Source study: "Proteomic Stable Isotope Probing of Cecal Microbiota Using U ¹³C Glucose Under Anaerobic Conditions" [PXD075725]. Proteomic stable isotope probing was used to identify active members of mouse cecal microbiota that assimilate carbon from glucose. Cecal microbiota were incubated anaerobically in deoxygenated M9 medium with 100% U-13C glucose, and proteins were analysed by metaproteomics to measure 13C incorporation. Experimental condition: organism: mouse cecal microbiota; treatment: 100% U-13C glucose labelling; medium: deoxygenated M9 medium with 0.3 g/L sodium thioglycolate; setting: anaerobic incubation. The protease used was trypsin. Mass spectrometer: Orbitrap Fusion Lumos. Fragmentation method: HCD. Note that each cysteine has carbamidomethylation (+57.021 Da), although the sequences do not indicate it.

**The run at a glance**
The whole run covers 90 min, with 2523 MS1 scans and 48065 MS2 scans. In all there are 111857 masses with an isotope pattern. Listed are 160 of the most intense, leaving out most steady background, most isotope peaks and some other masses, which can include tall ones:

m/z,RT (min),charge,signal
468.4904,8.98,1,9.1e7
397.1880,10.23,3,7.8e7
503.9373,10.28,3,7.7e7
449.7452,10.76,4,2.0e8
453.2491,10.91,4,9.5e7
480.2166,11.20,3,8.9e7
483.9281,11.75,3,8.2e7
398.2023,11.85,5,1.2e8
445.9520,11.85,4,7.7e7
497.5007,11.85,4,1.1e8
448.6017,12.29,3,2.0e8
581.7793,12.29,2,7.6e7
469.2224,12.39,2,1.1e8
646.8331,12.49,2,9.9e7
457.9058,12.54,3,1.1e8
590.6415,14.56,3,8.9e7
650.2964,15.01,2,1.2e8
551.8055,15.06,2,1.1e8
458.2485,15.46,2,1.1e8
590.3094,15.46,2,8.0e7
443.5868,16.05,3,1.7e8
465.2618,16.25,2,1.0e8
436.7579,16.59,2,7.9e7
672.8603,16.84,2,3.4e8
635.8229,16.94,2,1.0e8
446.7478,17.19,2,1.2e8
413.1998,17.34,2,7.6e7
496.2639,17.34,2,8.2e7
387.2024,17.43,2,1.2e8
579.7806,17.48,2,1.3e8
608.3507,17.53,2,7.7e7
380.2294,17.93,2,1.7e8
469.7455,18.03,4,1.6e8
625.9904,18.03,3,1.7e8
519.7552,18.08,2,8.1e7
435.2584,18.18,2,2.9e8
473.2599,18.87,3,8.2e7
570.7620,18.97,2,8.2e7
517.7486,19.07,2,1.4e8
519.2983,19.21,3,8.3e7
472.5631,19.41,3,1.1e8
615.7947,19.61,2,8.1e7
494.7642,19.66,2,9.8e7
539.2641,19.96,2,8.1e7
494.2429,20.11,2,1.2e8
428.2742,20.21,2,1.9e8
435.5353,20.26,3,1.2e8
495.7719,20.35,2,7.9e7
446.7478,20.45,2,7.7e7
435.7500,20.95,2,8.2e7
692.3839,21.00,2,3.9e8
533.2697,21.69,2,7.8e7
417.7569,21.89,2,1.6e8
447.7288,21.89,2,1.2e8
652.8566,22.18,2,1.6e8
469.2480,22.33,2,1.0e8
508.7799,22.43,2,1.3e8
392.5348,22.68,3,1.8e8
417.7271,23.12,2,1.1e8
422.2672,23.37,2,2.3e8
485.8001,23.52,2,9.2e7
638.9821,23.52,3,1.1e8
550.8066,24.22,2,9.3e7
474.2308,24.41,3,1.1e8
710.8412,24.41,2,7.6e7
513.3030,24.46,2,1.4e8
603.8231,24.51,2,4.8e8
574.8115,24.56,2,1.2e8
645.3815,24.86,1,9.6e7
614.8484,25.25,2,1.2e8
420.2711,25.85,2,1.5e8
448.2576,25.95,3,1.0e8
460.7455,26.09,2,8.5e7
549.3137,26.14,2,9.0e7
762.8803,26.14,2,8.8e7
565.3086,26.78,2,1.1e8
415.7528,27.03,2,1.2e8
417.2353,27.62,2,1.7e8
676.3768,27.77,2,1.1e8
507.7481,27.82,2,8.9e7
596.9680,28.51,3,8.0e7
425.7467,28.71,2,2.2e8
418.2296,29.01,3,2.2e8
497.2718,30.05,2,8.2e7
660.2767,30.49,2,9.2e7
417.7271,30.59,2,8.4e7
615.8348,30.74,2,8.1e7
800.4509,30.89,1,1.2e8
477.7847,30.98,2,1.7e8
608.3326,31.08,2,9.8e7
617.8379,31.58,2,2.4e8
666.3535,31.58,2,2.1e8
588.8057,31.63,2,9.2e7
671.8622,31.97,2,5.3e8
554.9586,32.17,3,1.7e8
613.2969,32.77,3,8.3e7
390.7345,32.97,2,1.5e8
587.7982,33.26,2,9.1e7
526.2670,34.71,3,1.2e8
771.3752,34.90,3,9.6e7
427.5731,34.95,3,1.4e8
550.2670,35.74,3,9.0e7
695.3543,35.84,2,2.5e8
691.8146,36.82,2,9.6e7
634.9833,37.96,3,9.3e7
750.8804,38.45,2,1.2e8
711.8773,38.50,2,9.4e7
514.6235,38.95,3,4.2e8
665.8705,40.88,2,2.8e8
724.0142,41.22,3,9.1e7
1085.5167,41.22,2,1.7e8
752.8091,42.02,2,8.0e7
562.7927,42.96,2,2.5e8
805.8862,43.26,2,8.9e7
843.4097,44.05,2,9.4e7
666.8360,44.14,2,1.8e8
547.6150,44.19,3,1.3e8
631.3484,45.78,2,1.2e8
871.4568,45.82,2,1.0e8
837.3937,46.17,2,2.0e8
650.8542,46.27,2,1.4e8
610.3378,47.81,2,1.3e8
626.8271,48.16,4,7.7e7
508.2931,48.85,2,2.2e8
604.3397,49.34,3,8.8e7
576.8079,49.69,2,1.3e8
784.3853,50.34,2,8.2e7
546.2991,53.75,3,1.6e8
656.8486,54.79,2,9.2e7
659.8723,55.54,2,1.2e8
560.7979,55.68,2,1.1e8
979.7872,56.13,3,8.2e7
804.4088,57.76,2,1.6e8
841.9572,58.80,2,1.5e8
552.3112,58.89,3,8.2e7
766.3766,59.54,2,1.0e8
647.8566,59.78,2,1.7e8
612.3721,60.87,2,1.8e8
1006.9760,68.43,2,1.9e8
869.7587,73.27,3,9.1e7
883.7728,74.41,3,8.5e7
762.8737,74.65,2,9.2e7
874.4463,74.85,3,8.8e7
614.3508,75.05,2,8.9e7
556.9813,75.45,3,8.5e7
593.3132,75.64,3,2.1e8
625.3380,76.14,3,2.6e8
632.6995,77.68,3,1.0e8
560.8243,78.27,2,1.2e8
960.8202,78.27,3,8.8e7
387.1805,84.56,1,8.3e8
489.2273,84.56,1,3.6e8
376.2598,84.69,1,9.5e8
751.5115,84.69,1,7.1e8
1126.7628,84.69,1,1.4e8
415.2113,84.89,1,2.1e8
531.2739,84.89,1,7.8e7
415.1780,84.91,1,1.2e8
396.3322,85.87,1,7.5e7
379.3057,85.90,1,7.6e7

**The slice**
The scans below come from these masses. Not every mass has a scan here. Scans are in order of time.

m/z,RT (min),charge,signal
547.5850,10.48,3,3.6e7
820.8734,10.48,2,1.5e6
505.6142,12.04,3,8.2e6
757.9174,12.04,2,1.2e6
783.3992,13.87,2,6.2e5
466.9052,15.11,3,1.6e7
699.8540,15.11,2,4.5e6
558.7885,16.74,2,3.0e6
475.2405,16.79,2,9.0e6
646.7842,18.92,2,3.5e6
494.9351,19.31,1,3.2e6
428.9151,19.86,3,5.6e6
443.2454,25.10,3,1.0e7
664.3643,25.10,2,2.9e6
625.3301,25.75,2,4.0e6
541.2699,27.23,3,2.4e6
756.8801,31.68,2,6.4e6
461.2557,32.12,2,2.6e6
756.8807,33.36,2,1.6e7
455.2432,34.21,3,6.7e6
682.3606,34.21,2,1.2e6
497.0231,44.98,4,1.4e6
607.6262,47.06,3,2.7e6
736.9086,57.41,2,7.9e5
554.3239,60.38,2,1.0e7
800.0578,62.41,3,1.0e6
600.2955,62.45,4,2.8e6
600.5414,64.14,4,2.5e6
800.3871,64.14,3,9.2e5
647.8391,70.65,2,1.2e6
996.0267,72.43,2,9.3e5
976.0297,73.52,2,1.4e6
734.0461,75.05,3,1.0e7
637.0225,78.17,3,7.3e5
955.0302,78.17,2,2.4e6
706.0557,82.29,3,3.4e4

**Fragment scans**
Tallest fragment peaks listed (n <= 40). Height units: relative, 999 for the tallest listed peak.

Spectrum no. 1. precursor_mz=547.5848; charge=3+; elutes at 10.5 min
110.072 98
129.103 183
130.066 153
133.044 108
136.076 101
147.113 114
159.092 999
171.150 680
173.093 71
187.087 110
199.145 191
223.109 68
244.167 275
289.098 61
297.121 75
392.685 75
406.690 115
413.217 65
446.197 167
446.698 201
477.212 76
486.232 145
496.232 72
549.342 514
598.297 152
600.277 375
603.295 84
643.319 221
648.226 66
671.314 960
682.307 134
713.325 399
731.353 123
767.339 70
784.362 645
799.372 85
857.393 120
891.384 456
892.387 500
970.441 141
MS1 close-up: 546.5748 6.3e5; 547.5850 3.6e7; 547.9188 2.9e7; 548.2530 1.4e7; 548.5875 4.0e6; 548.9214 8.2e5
Ranking:
- RAEENAWADANHEK - very strong
Fragment ions: {"imm(H)": 110.072, "y(1)-18": 129.103, "y(1)": 147.113, "imm(W)": 159.092, "y(7)^2": 392.685, "y(3)": 413.217, "y(8)-17^2": 477.212, "b(4)": 486.232, "y(5)": 598.297, "b(5)": 600.277, "a(6)": 643.319, "b(6)": 671.314, "y(6)": 713.325, "y(7)-17": 767.339, "y(7)": 784.362, "b(7)": 857.393, "y(8)": 970.441}

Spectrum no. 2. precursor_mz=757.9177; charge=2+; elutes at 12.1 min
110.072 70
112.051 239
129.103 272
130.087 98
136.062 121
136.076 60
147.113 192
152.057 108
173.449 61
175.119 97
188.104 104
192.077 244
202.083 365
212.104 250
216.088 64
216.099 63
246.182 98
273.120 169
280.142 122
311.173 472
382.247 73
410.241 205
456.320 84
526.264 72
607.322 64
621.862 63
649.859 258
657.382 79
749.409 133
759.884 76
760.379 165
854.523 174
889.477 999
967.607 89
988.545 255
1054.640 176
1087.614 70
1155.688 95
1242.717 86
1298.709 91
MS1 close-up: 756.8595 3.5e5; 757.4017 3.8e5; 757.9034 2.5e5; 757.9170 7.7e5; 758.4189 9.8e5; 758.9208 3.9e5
Ranking:
- SNASTSINQRPIVK - very strong
Fragment ions: {"y(1)-18": 129.103, "y(1)-17": 130.087, "y(1)": 147.113, "b(2)": 202.083, "y(2)": 246.182, "b(3)": 273.120, "y(4)": 456.320, "y(11)^2": 621.862, "y(12)^2": 657.382, "parent-17^2": 749.409, "y(7)": 854.523, "y(8)": 967.607, "y(9)": 1054.640, "y(10)": 1155.688, "y(11)": 1242.717}

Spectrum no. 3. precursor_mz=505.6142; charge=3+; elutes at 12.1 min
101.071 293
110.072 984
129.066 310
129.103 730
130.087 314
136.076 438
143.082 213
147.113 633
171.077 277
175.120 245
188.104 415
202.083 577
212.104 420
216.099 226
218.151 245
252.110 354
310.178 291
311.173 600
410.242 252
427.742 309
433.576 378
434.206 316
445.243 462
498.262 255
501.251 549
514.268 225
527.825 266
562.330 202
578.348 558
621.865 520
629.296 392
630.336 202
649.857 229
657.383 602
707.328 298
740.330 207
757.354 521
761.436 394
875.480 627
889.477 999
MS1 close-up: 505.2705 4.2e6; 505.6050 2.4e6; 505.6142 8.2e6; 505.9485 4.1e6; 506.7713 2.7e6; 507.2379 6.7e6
Same neutral mass as scan 2, in a different charge state and at about the same time. The peaks in common include scan 2's b(2), y(1), y(11)^2 and y(12)^2.
Ranking:
- SNASTSINQRPIVK - strong
Fragment ions: {"imm(Q)": 101.071, "y(1)-18": 129.103, "y(1)-17": 130.087, "y(1)": 147.113, "b(2)": 202.083, "y(9)^2": 527.825, "y(10)^2": 578.348, "y(11)^2": 621.865, "y(12)^2": 657.383, "b(8)-18": 757.354}

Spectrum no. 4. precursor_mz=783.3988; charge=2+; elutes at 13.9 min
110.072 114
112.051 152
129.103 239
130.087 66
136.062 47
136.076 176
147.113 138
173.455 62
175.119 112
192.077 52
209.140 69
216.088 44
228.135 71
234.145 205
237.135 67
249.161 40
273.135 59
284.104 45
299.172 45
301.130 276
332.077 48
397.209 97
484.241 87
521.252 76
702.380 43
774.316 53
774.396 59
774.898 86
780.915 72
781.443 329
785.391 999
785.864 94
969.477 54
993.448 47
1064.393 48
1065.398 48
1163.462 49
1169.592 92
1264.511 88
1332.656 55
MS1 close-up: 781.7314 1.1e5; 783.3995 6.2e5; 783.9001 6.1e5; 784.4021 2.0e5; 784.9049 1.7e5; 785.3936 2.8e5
Ranking:
- INAAARQEN[+0.9840]LSYSK - moderate
- INAAARQ[+0.9840]ENLSYSK - very weak
Fragment ions, taking the likeliest candidate: {"y(1)-18": 129.103, "y(1)-17": 130.087, "imm(Y)": 136.076, "y(1)": 147.113, "b(2)": 228.135, "y(2)": 234.145, "b(3)": 299.172, "y(3)": 397.209, "y(4)": 484.241, "parent-18^2": 774.396, "parent-18^2 M+1": 774.898, "b(9)": 969.477, "b(11)": 1169.592, "b(12)": 1332.656}

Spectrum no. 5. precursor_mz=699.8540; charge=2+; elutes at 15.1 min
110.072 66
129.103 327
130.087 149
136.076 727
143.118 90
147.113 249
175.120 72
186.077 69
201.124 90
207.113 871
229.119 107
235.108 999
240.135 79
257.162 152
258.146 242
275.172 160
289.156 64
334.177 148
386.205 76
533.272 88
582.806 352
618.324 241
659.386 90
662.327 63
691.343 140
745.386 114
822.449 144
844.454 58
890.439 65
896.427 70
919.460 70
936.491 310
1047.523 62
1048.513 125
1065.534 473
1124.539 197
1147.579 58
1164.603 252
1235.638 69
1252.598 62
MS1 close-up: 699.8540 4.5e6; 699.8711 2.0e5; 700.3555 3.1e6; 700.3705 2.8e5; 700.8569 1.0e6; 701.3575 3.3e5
Ranking:
- YAVENYRVEQK - very strong
Fragment ions: {"y(1)-18": 129.103, "y(1)-17": 130.087, "imm(Y)": 136.076, "y(1)": 147.113, "internal-VE-28": 201.124, "a(2)": 207.113, "internal-VE": 229.119, "b(2)": 235.108, "y(2)-18": 257.162, "y(2)-17": 258.146, "y(2)": 275.172, "b(3)": 334.177, "y(3)-18": 386.205, "y(8)^2": 533.272, "y(9)^2": 582.806, "y(10)^2": 618.324, "y(5)": 659.386, "parent-17^2": 691.343, "y(6)": 822.449, "b(7)": 896.427, "y(7)-17": 919.460, "y(7)": 936.491, "y(8)-18": 1047.523, "y(8)-17": 1048.513, "y(8)": 1065.534, "b(9)": 1124.539, "y(9)-17": 1147.579, "y(9)": 1164.603, "y(10)": 1235.638, "b(10)": 1252.598}

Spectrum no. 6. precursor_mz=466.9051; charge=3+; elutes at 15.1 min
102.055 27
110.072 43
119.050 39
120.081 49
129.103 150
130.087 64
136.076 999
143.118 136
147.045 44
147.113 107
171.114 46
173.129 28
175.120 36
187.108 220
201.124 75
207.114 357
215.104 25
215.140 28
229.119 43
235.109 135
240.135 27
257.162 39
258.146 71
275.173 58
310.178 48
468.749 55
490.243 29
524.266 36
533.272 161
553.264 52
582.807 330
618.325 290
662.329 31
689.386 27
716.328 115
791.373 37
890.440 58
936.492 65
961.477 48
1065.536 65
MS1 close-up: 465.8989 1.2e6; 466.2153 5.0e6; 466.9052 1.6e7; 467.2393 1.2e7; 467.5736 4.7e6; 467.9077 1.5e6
The same neutral mass as scan 5, at another charge and at about the same time. Shared peaks include scan 5's b(2), y(1), y(2), y(7), y(8), y(8)^2, y(9)^2 and y(10)^2.
Ranking:
- YAVENYRVEQK - very strong
Fragment ions: {"imm(E)": 102.055, "y(1)-18": 129.103, "y(1)-17": 130.087, "imm(Y)": 136.076, "internal-AV-28": 143.118, "y(1)": 147.113, "internal-AV": 171.114, "internal-VE-28": 201.124, "a(2)": 207.114, "internal-VE": 229.119, "b(2)": 235.109, "y(2)-18": 257.162, "y(2)-17": 258.146, "y(2)": 275.173, "y(7)^2": 468.749, "y(8)-18^2": 524.266, "y(8)^2": 533.272, "y(9)^2": 582.807, "y(10)^2": 618.325, "y(7)": 936.492, "y(8)": 1065.536}

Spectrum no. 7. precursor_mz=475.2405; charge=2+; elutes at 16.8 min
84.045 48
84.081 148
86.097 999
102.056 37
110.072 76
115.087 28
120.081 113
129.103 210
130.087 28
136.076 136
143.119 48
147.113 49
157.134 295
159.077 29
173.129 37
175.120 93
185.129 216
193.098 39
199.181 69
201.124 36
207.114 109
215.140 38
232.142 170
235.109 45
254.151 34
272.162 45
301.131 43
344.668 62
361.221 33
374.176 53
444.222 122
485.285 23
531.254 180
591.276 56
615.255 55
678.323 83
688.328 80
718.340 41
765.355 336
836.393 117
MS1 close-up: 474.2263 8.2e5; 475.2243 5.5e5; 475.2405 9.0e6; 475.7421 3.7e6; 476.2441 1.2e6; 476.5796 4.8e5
Ranking:
- IASFSPDGR - very strong
Fragment ions: {"imm(L/I)": 86.097, "imm(F)": 120.081, "a(2)": 157.134, "internal-AS": 159.077, "y(1)": 175.120, "b(2)": 185.129, "internal-SF-28": 207.114, "y(2)": 232.142, "internal-SF": 235.109, "b(3)-18": 254.151, "b(3)": 272.162, "y(7)-18^2": 374.176, "y(4)": 444.222, "y(5)": 531.254, "y(6)": 678.323, "b(7)": 718.340, "y(7)": 765.355, "y(8)": 836.393}

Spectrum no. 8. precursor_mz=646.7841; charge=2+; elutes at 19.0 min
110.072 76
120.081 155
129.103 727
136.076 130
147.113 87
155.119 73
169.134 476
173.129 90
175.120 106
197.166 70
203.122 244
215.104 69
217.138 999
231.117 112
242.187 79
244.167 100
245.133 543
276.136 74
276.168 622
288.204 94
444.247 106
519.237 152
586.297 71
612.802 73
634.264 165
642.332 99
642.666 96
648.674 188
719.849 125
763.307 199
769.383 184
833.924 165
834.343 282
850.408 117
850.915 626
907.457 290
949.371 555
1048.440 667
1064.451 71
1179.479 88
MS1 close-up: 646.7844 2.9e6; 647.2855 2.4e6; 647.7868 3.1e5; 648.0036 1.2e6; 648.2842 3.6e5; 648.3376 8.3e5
Ranking:
- IMVDAEN[+0.9840]CSPR - very strong
Fragment ions: {"y(1)": 175.120, "internal-MV-28": 203.122, "internal-VD": 215.104, "a(2)": 217.138, "internal-MV": 231.117, "b(2)": 245.133, "y(4)": 519.237, "y(5)": 634.264, "y(6)": 763.307, "y(7)": 834.343, "y(8)": 949.371, "y(9)": 1048.440, "y(10)": 1179.479}

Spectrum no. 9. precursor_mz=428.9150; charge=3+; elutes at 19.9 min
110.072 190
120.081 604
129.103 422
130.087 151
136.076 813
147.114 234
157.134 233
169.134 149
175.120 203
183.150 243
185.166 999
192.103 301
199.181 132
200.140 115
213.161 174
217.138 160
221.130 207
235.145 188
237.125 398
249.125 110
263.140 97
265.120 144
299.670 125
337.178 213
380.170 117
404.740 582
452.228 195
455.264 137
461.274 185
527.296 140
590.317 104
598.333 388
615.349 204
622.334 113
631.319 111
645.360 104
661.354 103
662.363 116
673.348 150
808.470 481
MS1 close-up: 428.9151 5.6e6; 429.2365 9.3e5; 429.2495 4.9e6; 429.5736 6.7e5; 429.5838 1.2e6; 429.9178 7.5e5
Ranking:
- LVYTPIHGTGVK - moderate
- IVYTPIHGTGVK - very weak
Fragment ions, taking the likeliest candidate: {"imm(H)": 110.072, "y(1)-18": 129.103, "y(1)-17": 130.087, "imm(Y)": 136.076, "y(1)": 147.114, "a(2)": 185.166, "b(2)": 213.161, "internal-VY-28": 235.145, "internal-YT-28": 237.125, "internal-VY": 263.140, "internal-YT": 265.120, "y(6)^2": 299.670, "y(8)^2": 404.740, "y(9)^2": 455.264, "y(5)": 461.274, "y(6)": 598.333, "y(8)": 808.470}

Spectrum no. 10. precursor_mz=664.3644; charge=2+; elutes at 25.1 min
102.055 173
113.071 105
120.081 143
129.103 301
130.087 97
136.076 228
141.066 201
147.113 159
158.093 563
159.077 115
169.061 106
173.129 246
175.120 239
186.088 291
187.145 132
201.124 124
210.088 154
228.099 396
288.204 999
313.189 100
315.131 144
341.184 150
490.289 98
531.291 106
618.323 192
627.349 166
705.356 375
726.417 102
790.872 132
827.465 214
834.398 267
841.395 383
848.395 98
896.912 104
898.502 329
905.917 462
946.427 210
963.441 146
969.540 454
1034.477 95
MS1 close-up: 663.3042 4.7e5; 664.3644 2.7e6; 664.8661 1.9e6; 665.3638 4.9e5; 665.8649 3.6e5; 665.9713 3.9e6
Ranking:
- ASSIAATVHTLEK - very strong
Fragment ions: {"imm(E)": 102.055, "y(1)-18": 129.103, "y(1)-17": 130.087, "b(2)-18": 141.066, "y(1)": 147.113, "b(2)": 159.077, "b(3)-18": 228.099, "b(4)-18": 341.184, "y(4)": 490.289, "y(5)": 627.349, "y(6)": 726.417, "y(7)": 827.465, "y(8)": 898.502, "y(9)": 969.540}

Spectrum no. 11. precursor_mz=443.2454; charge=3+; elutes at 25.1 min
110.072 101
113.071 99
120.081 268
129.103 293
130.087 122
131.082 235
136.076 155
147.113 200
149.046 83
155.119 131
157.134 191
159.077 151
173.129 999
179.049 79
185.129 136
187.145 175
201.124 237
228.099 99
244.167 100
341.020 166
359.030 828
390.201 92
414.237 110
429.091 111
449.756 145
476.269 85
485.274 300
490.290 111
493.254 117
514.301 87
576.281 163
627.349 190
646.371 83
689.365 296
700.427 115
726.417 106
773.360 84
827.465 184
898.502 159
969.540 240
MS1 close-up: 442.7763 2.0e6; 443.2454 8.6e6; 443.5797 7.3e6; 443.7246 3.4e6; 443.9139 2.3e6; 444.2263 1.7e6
Same neutral mass as scan 10, in a different charge state and at about the same time. Shared peaks include scan 10's b(2), y(1), y(4), y(5), y(6), y(7), y(8) and y(9).
Ranking:
- ASSIAATVHTLEK - very strong
Fragment ions: {"imm(H)": 110.072, "y(1)-18": 129.103, "y(1)-17": 130.087, "a(2)": 131.082, "y(1)": 147.113, "b(2)": 159.077, "b(3)-18": 228.099, "y(7)^2": 414.237, "y(8)^2": 449.756, "y(9)-18^2": 476.269, "y(9)^2": 485.274, "y(4)": 490.290, "y(5)": 627.349, "y(6)": 726.417, "y(7)": 827.465, "y(8)": 898.502, "y(9)": 969.540}

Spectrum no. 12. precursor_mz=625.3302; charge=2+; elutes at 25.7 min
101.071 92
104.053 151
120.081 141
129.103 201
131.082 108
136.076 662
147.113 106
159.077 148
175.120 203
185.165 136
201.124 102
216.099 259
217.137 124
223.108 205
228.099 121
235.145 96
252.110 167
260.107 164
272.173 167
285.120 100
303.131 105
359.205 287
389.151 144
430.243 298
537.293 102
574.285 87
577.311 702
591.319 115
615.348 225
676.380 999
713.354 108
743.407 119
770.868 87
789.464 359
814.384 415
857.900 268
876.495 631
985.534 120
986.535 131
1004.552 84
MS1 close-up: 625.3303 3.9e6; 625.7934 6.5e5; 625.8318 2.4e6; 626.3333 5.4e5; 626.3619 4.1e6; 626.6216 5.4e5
Ranking:
- ASSQSIVFASPR - very strong
Fragment ions: {"imm(Q)": 101.071, "imm(F)": 120.081, "a(2)": 131.082, "b(2)": 159.077, "y(1)": 175.120, "internal-SI": 201.124, "internal-SQ": 216.099, "b(3)-18": 228.099, "y(2)": 272.173, "internal-SSQ-18": 285.120, "internal-SSQ": 303.131, "y(3)": 359.205, "y(4)": 430.243, "y(10)-18^2": 537.293, "b(6)": 574.285, "y(5)": 577.311, "y(6)": 676.380, "y(7)": 789.464, "y(8)": 876.495, "y(9)": 1004.552}

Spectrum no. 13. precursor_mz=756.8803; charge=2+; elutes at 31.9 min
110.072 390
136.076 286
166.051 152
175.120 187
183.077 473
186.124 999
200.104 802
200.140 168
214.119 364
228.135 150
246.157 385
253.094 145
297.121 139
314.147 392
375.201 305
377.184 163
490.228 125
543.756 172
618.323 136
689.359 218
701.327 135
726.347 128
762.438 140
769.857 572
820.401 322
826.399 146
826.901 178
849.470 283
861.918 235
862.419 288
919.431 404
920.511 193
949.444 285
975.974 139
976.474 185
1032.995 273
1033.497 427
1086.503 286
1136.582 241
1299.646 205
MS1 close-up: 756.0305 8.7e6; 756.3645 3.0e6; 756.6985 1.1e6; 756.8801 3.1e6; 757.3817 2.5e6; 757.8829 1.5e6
Ranking:
- NVYSEASSGGSITLK - strong
Fragment ions: {"imm(Y)": 136.076, "a(2)": 186.124, "b(2)": 214.119, "b(3)": 377.184, "y(8)": 762.438, "y(9)": 849.470, "y(10)": 920.511, "y(12)": 1136.582, "y(13)": 1299.646}
Probable second peptide in the scan: AQNLDAIHDTVHEMAKDEAR/3 at m/z 755.36, with y(1) 175.120, b(2) 200.104, y(2) 246.157, b(3) 314.147, y(3) 375.201, y(4) 490.228, y(5) 618.323, y(6) 689.359, y(7) 820.401, y(8) 949.444, y(9) 1086.503

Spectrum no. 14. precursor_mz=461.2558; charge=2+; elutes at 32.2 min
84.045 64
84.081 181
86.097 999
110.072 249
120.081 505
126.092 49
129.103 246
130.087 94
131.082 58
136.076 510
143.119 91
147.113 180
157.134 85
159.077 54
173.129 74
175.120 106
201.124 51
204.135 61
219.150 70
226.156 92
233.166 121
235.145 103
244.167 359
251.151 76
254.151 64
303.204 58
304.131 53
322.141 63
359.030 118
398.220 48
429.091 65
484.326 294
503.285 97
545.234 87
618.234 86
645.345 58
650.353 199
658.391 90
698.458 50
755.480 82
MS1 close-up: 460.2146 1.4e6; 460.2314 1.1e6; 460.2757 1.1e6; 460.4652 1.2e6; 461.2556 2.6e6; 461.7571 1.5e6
Ranking:
- ASIFAEVGK - very strong
Fragment ions: {"imm(E-18)": 84.045, "imm(K-17)": 84.081, "imm(L/I)": 86.097, "imm(F)": 120.081, "y(1)-18": 129.103, "y(1)-17": 130.087, "a(2)": 131.082, "y(1)": 147.113, "b(2)": 159.077, "internal-SI-28": 173.129, "internal-SI": 201.124, "y(2)": 204.135, "a(3)": 244.167, "b(3)-18": 254.151, "y(3)": 303.204, "y(5)": 503.285, "y(6)": 650.353}
Probable second peptide in the scan: YGTLPLVR/2 at m/z 459.77, with y(1) 175.120, b(3) 322.141, y(4) 484.326, y(6) 698.458, y(7) 755.480

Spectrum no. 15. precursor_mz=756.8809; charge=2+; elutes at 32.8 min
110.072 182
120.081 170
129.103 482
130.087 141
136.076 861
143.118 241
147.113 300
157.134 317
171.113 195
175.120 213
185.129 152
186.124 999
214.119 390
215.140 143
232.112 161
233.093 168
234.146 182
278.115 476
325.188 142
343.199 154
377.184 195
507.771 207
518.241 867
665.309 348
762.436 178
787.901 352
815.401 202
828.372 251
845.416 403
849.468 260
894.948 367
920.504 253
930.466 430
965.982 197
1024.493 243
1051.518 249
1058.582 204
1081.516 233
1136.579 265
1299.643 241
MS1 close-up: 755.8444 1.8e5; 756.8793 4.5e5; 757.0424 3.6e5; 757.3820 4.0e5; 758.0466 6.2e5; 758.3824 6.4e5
The same precursor as scan 13. Shared peaks include that scan's b(2), b(3), y(8), y(9), y(10), y(12) and y(13).
Ranking:
- NVYSEASSGGSITLK - strong
Fragment ions: {"y(1)-18": 129.103, "y(1)-17": 130.087, "imm(Y)": 136.076, "y(1)": 147.113, "a(2)": 186.124, "b(2)": 214.119, "b(3)": 377.184, "y(8)": 762.436, "y(9)": 849.468, "y(10)": 920.504, "y(12)": 1136.579, "y(13)": 1299.643}

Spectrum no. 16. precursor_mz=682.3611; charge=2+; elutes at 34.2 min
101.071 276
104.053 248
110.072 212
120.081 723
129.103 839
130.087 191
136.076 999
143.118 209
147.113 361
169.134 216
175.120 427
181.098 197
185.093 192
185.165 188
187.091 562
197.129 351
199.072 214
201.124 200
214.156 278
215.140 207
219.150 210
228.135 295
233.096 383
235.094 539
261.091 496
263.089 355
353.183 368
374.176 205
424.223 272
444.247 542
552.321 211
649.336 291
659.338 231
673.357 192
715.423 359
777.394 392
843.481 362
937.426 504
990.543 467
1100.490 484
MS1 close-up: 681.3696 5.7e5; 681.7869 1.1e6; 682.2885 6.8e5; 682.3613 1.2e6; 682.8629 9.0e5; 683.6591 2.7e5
Ranking:
- EMLFQNALNRK - very strong
Fragment ions: {"imm(Q)": 101.071, "imm(M)": 104.053, "imm(F)": 120.081, "y(1)-18": 129.103, "y(1)-17": 130.087, "y(1)": 147.113, "a(2)": 233.096, "b(2)": 261.091, "b(3)": 374.176, "y(9)^2": 552.321, "parent-18^2": 673.357, "y(6)": 715.423, "y(7)": 843.481, "y(8)": 990.543}

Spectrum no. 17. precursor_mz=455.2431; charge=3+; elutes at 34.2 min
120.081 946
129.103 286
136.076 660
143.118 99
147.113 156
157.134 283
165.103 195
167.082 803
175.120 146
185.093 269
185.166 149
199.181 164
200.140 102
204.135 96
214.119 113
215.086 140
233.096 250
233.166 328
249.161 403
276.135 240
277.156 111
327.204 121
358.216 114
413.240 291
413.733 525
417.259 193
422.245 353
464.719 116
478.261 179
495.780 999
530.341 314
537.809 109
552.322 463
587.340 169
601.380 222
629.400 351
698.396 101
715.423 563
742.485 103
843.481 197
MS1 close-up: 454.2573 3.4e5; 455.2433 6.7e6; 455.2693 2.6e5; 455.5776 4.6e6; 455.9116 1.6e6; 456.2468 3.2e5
The same neutral mass as scan 16, in a different charge state and at about the same time. Shared peaks include that scan's y(1), y(6), y(7) and y(9)^2.
Ranking:
- EMLFQNALNRK - very strong
Fragment ions: {"imm(F)": 120.081, "y(1)-18": 129.103, "y(1)": 147.113, "a(2)": 233.096, "internal-FQ": 276.135, "y(6)^2": 358.216, "y(7)-17^2": 413.733, "y(3)": 417.259, "y(7)^2": 422.245, "y(8)^2": 495.780, "y(4)": 530.341, "y(9)^2": 552.322, "y(5)": 601.380, "y(6)-17": 698.396, "y(6)": 715.423, "y(7)": 843.481}

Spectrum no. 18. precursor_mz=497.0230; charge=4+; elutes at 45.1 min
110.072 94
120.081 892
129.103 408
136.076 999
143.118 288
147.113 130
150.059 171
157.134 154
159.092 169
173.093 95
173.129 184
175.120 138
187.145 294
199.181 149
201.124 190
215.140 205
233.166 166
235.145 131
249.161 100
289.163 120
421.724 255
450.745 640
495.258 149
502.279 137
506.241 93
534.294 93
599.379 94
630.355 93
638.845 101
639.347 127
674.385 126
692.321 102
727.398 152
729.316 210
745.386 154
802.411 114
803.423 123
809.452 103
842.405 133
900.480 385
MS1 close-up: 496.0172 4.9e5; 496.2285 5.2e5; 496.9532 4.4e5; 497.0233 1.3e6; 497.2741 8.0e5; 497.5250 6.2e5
Ranking:
- YGGKLPDAIGIPEEELRK - strong
Fragment ions: {"y(1)-18": 129.103, "imm(Y)": 136.076, "y(1)": 147.113, "y(7)^2": 450.745, "b(11)-18^2": 534.294, "y(5)": 674.385, "b(8)": 802.411, "y(6)": 803.423, "y(7)": 900.480}

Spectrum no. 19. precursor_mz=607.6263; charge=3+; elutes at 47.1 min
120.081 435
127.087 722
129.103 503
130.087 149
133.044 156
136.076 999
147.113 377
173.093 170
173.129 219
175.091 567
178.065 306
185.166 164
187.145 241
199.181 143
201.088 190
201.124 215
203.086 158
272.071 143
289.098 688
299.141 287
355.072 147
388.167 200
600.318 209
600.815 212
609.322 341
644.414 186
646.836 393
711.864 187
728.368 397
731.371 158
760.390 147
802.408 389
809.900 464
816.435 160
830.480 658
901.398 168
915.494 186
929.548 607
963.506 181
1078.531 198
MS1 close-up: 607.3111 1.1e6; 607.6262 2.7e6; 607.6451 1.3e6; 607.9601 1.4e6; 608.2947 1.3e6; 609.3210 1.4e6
Ranking:
- AMYYTLDFADNRVNK - very strong
Fragment ions: {"imm(F)": 120.081, "y(1)-18": 129.103, "y(1)-17": 130.087, "imm(Y)": 136.076, "y(1)": 147.113, "a(2)": 175.091, "b(2)": 203.086, "y(11)^2": 646.836, "y(12)^2": 728.368, "y(13)^2": 809.900, "y(7)": 816.435, "y(8)": 963.506, "y(9)": 1078.531}

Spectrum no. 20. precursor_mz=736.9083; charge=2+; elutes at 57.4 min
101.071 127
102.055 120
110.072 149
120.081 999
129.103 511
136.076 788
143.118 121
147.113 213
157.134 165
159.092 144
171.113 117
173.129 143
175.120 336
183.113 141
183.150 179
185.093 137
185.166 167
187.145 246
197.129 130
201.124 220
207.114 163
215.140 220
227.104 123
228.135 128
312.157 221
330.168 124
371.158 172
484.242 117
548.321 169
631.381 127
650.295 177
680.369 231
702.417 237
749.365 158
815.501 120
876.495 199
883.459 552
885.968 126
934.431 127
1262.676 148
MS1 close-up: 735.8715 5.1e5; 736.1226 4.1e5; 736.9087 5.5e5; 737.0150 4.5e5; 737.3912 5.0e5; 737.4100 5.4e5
Ranking:
- IPSGEITNLPYLR - very strong
Fragment ions: {"imm(E)": 102.055, "imm(Y)": 136.076, "y(1)": 175.120, "a(2)": 183.150, "internal-PSGE": 371.158, "b(5)": 484.242, "y(4)": 548.321, "y(12)^2": 680.369, "y(7)": 876.495, "y(11)": 1262.676}

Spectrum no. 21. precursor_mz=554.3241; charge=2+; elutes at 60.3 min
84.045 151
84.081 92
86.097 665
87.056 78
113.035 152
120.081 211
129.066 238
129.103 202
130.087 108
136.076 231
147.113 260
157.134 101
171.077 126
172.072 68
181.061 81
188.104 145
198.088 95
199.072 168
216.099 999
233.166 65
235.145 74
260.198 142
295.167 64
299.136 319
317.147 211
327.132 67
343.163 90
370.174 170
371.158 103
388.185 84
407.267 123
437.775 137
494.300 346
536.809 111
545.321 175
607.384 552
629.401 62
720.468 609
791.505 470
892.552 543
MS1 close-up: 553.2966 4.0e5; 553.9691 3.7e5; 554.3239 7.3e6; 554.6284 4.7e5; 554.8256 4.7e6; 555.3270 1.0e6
Ranking:
- TNTAILSFLK - very strong
Fragment ions: {"imm(K-17)": 84.081, "imm(L/I)": 86.097, "imm(N)": 87.056, "imm(F)": 120.081, "y(1)-18": 129.103, "y(1)-17": 130.087, "y(1)": 147.113, "a(2)": 188.104, "b(2)-18": 198.088, "b(2)-17": 199.072, "b(2)": 216.099, "y(2)": 260.198, "b(3)-18": 299.136, "b(3)": 317.147, "b(4)-18": 370.174, "b(4)-17": 371.158, "b(4)": 388.185, "y(3)": 407.267, "y(8)-18^2": 437.775, "y(4)": 494.300, "parent-18^2": 545.321, "y(5)": 607.384, "y(6)": 720.468, "y(7)": 791.505, "y(8)": 892.552}

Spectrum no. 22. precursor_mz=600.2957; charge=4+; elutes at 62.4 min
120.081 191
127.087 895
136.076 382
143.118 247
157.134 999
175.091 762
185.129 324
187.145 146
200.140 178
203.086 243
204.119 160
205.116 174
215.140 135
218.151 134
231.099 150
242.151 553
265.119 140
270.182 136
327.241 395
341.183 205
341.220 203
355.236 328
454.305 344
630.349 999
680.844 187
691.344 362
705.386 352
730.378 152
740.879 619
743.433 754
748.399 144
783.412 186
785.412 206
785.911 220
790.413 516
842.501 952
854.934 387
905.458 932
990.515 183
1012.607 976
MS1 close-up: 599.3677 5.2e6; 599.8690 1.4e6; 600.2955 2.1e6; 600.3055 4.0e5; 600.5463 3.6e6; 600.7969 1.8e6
Ranking:
- AMESGITEVVFDRNGYLFHGR - strong
Fragment ions: {"imm(F)": 120.081, "imm(Y)": 136.076, "a(2)": 175.091, "b(2)": 203.086, "y(11)^2": 691.344, "y(12)^2": 740.879, "y(13)^2": 790.413, "y(14)^2": 854.934, "y(15)^2": 905.458, "y(17)^2": 990.515}
Probable second peptide in the scan: AIGLVIPELSGK/2 at m/z 598.87, with b(2) 185.129, b(3) 242.151, b(4) 355.236, b(5) 454.305, y(6) 630.349, y(7) 743.433, y(8) 842.501, y(10) 1012.607

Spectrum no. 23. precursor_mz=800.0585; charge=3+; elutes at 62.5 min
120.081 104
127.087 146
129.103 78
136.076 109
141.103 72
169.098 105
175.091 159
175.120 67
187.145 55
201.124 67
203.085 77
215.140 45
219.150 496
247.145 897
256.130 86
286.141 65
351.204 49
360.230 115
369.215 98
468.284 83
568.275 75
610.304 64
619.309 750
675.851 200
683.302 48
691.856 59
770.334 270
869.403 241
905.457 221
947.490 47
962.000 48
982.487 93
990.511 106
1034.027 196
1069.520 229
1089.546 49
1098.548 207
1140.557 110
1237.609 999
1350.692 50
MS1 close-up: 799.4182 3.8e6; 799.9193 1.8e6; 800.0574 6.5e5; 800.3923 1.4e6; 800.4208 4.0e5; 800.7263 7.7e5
Same neutral mass as scan 22, in a different charge state and at about the same time. Shared peaks include scan 22's b(2), y(15)^2 and y(17)^2.
Ranking:
- AMESGITEVVFDRNGYLFHGR - strong
Fragment ions: {"imm(F)": 120.081, "imm(Y)": 136.076, "a(2)": 175.091, "y(1)": 175.120, "b(2)": 203.085, "y(15)^2": 905.457, "y(16)^2": 962.000, "y(17)^2": 990.511, "y(18)^2": 1034.027, "y(19)-18^2": 1089.546, "y(19)^2": 1098.548}

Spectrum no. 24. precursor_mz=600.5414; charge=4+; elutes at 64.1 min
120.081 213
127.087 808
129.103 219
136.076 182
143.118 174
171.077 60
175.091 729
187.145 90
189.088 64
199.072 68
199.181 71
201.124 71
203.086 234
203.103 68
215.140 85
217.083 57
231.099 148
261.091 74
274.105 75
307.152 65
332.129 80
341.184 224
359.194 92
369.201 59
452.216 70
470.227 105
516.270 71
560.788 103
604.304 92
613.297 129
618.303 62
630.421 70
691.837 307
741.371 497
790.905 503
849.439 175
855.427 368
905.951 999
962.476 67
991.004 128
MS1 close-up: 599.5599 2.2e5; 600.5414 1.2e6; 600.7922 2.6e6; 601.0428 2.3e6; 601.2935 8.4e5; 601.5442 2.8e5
Compared with scan 22, this peptide measures about 0.98 Da heavier. Recurring here: that scan's b(2). Shifted by that mass, divided by the ion's charge: that scan's y(11)^2 to 691.837, y(12)^2 to 741.371, y(13)^2 to 790.905, y(14)^2 to 855.427, y(15)^2 to 905.951.
Ranking:
- AMESGITEVVFDRN[+0.9840]GYLFHGR - very strong
Fragment ions: {"imm(F)": 120.081, "imm(Y)": 136.076, "a(2)": 175.091, "internal-IT-28": 187.145, "internal-ES-28": 189.088, "internal-ES-18": 199.072, "b(2)": 203.086, "internal-TE-28": 203.103, "internal-IT": 215.140, "internal-ES": 217.083, "internal-TE": 231.099, "internal-ME": 261.091, "internal-ESG": 274.105, "b(3)": 332.129, "internal-SGIT": 359.194, "y(3)": 369.201, "y(4)": 516.270, "y(9)^2": 560.788, "y(15)^3": 604.304, "y(10)^2": 618.303, "y(11)^2": 691.837, "y(12)^2": 741.371, "y(13)^2": 790.905, "y(7)": 849.439, "y(14)^2": 855.427, "y(15)^2": 905.951, "y(17)^2": 991.004}

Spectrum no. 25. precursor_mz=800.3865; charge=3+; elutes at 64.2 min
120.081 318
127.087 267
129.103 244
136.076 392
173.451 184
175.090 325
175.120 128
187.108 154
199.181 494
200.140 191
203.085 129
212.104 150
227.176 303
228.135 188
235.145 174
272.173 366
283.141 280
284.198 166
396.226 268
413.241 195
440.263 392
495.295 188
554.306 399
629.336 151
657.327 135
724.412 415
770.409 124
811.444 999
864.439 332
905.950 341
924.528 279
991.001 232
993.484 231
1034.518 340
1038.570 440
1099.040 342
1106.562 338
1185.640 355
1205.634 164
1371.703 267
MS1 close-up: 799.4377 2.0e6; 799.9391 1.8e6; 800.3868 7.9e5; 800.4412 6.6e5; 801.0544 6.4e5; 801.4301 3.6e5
The same neutral mass as scan 24, in a different charge state and at about the same time. The peaks in common include that scan's b(2), y(15)^2 and y(17)^2.
Ranking:
- AMESGITEVVFDRN[+0.9840]GYLFHGR - moderate
Fragment ions: {"imm(F)": 120.081, "imm(Y)": 136.076, "a(2)": 175.090, "y(1)": 175.120, "b(2)": 203.085, "y(15)^2": 905.950, "y(17)^2": 991.001, "y(18)^2": 1034.518, "y(19)^2": 1099.040}

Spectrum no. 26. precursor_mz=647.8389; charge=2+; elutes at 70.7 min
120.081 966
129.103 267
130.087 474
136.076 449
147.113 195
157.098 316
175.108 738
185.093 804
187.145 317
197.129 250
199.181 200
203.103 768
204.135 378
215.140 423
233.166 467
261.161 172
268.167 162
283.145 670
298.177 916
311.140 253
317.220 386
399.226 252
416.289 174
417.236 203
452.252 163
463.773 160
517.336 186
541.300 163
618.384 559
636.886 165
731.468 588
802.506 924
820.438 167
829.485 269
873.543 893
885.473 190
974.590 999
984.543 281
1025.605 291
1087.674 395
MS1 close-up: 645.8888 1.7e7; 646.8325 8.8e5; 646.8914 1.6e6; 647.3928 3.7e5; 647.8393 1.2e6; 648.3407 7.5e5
Ranking:
- FYVDLAYIYK - strong
Fragment ions: {"imm(F)": 120.081, "y(1)-18": 129.103, "y(1)-17": 130.087, "imm(Y)": 136.076, "y(1)": 147.113, "a(2)": 283.145, "b(2)": 311.140, "internal-VDLA": 399.226, "y(7)": 885.473, "y(8)": 984.543}

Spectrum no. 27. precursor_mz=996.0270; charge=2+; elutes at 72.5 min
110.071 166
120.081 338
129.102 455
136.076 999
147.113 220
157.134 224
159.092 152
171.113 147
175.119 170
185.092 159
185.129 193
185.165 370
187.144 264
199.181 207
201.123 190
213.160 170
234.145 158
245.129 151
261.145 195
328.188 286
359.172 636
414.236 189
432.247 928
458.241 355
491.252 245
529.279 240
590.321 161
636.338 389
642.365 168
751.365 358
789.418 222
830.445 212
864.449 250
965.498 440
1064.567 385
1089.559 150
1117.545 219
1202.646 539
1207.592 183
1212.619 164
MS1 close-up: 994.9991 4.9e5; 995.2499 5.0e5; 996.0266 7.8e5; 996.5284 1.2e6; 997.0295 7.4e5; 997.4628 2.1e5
Ranking:
- LVDYVQKENLPFNVALE - very strong
Fragment ions: {"imm(F)": 120.081, "imm(Y)": 136.076, "a(2)": 185.165, "b(2)": 213.160, "y(2)": 261.145, "b(3)": 328.188, "internal-PFN": 359.172, "internal-PFNV": 458.241, "b(4)": 491.252, "internal-PFNVA": 529.279, "b(5)": 590.321, "internal-PFNVAL": 642.365, "y(7)": 789.418, "b(14)^2": 830.445, "b(9)": 1089.559, "b(10)": 1202.646}

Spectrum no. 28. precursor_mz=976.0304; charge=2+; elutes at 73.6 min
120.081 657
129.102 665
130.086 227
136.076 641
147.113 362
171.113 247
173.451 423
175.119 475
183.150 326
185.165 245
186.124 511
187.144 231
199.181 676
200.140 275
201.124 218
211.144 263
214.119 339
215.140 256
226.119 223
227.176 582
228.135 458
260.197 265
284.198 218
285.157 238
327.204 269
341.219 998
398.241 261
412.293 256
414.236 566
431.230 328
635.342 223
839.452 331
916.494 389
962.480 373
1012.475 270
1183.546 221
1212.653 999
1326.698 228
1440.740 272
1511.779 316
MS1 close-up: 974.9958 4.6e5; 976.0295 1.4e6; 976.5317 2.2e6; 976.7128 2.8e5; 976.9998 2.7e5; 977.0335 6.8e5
Ranking:
- ILNVANNPYLTDYSILK - very strong
Fragment ions: {"y(1)-18": 129.102, "y(1)-17": 130.086, "imm(Y)": 136.076, "y(1)": 147.113, "a(2)": 199.181, "b(2)": 227.176, "y(2)": 260.197, "internal-NVA": 285.157, "internal-LNV": 327.204, "b(3)": 341.219, "internal-LNVA": 398.241, "y(7)": 839.452, "y(10)": 1212.653, "y(11)": 1326.698, "y(12)": 1440.740, "y(13)": 1511.779}

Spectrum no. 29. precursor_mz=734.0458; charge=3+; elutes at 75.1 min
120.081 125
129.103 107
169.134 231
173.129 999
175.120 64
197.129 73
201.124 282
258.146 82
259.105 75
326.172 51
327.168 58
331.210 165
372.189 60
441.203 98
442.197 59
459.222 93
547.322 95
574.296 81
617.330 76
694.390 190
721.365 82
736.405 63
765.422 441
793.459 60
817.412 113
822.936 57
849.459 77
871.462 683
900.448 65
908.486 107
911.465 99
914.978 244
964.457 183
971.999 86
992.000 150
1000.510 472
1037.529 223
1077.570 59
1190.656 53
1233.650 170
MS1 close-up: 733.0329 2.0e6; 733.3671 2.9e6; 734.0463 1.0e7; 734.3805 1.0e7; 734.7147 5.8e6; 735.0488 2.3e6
Ranking:
- SLGNSPDPLELIDKFGADGVR - very strong
Fragment ions: {"imm(F)": 120.081, "a(2)": 173.129, "y(1)": 175.120, "b(2)": 201.124, "b(3)": 258.146, "internal-GNS": 259.105, "internal-DPL": 326.172, "y(3)": 331.210, "b(4)": 372.189, "b(5)-17": 442.197, "b(5)": 459.222, "y(6)": 574.296, "y(7)": 721.365, "y(14)^2": 765.422, "y(15)^2": 822.936, "y(8)": 849.459, "y(16)^2": 871.462, "y(17)^2": 914.978, "y(18)^2": 971.999, "y(19)-17^2": 992.000, "y(19)^2": 1000.510, "y(10)": 1077.570, "y(11)": 1190.656}

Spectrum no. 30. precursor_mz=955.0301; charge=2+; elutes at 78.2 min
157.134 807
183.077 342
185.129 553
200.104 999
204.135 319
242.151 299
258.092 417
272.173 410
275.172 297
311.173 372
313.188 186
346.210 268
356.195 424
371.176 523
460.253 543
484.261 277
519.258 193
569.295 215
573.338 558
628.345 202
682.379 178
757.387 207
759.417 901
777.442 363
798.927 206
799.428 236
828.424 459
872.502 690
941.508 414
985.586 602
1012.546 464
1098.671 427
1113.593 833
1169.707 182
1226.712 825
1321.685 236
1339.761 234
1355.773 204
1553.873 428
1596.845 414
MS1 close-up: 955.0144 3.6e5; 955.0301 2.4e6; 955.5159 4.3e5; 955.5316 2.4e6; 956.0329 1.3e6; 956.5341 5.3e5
Ranking:
- ALGNPTEGALLLWLNAAGK - very strong
Fragment ions: {"a(2)": 157.134, "b(2)": 185.129, "y(2)": 204.135, "b(3)": 242.151, "y(3)": 275.172, "y(4)": 346.210, "b(4)": 356.195, "y(5)": 460.253, "internal-PTEGAL": 569.295, "y(6)": 573.338, "y(7)": 759.417, "y(15)^2": 777.442, "y(8)": 872.502, "y(9)": 985.586, "y(10)": 1098.671, "y(11)": 1169.707, "y(13)": 1355.773, "y(15)": 1553.873}
Probable second peptide in the scan: AQLPCLLTALAELNEPR/2 at m/z 955.02, with b(2) 200.104, y(2) 272.173, b(3) 313.188, y(5) 628.345, y(6) 757.387, y(7) 828.424, y(8) 941.508, y(9) 1012.546, y(10) 1113.593, y(12) 1339.761, y(14) 1596.845

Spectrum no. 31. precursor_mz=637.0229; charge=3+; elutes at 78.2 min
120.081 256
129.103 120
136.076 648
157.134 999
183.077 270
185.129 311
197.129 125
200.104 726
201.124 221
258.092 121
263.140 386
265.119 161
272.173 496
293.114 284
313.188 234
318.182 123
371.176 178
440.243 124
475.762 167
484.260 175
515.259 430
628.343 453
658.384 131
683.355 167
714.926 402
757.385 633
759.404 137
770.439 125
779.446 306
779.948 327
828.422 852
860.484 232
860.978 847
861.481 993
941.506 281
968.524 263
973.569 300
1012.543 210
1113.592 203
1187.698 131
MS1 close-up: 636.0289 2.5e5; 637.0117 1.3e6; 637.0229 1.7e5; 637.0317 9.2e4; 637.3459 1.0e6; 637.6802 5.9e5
Ranking:
- ALGNPTEGALLLWLNAAGK - weak
Fragment ions: {"y(1)-18": 129.103, "a(2)": 157.134, "b(2)": 185.129, "y(7)": 759.404}
Probable second peptide in the scan: AQLPCLLTALAELNEPR/3 at m/z 637.01, with b(2) 200.104, y(2) 272.173, b(3) 313.188, y(4) 515.259, y(5) 628.343, b(6) 683.355, y(6) 757.385, y(7) 828.422, y(8) 941.506, b(9) 968.524, y(9) 1012.543, y(10) 1113.592

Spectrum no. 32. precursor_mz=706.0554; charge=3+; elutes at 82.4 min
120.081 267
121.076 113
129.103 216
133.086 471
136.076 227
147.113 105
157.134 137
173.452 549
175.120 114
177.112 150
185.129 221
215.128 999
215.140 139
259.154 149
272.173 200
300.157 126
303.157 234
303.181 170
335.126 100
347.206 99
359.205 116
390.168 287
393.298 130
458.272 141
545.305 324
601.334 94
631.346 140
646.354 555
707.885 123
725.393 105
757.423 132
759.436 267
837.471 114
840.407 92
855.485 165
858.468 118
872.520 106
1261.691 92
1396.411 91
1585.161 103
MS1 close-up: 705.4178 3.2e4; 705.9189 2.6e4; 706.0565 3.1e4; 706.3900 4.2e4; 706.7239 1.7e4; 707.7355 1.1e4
Ranking:
- LADLLDTIPYEILTSVSPR - very strong
Fragment ions: {"imm(Y)": 136.076, "a(2)": 157.134, "y(1)": 175.120, "b(2)": 185.129, "y(2)": 272.173, "b(3)": 300.157, "y(3)": 359.205, "internal-PYE": 390.168, "y(4)": 458.272, "y(5)": 545.305, "y(11)^2": 631.346, "y(6)": 646.354, "y(7)": 759.436, "b(8)-18": 837.471, "b(8)": 855.485, "y(8)": 872.520, "y(11)": 1261.691}

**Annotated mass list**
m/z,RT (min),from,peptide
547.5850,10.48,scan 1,RAEENAWADANHEK
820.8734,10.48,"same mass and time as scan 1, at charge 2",RAEENAWADANHEK
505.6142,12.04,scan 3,SNASTSINQRPIVK
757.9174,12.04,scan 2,SNASTSINQRPIVK
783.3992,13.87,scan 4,INAAARQEN[+0.9840]LSYSK (site uncertain)
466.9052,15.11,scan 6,YAVENYRVEQK
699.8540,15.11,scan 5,YAVENYRVEQK
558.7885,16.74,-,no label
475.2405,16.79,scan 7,IASFSPDGR
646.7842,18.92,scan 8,IMVDAEN[+0.9840]CSPR
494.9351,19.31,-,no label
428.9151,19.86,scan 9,LVYTPIHGTGVK (I or L uncertain)
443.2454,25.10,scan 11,ASSIAATVHTLEK
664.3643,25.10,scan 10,ASSIAATVHTLEK
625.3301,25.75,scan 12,ASSQSIVFASPR
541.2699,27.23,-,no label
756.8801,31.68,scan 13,NVYSEASSGGSITLK
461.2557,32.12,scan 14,ASIFAEVGK
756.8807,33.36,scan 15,NVYSEASSGGSITLK
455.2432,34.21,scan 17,EMLFQNALNRK
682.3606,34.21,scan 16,EMLFQNALNRK
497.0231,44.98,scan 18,YGGKLPDAIGIPEEELRK
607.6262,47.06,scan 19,AMYYTLDFADNRVNK
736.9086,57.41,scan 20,IPSGEITNLPYLR
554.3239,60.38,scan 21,TNTAILSFLK
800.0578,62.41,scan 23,AMESGITEVVFDRNGYLFHGR
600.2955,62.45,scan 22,AMESGITEVVFDRNGYLFHGR
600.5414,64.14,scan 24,AMESGITEVVFDRN[+0.9840]GYLFHGR
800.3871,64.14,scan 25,AMESGITEVVFDRN[+0.9840]GYLFHGR (uncertain)
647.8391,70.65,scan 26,FYVDLAYIYK
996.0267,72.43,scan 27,LVDYVQKENLPFNVALE
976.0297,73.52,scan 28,ILNVANNPYLTDYSILK
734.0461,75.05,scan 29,SLGNSPDPLELIDKFGADGVR
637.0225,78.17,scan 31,ALGNPTEGALLLWLNAAGK (uncertain)
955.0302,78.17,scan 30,ALGNPTEGALLLWLNAAGK
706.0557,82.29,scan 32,LADLLDTIPYEILTSVSPR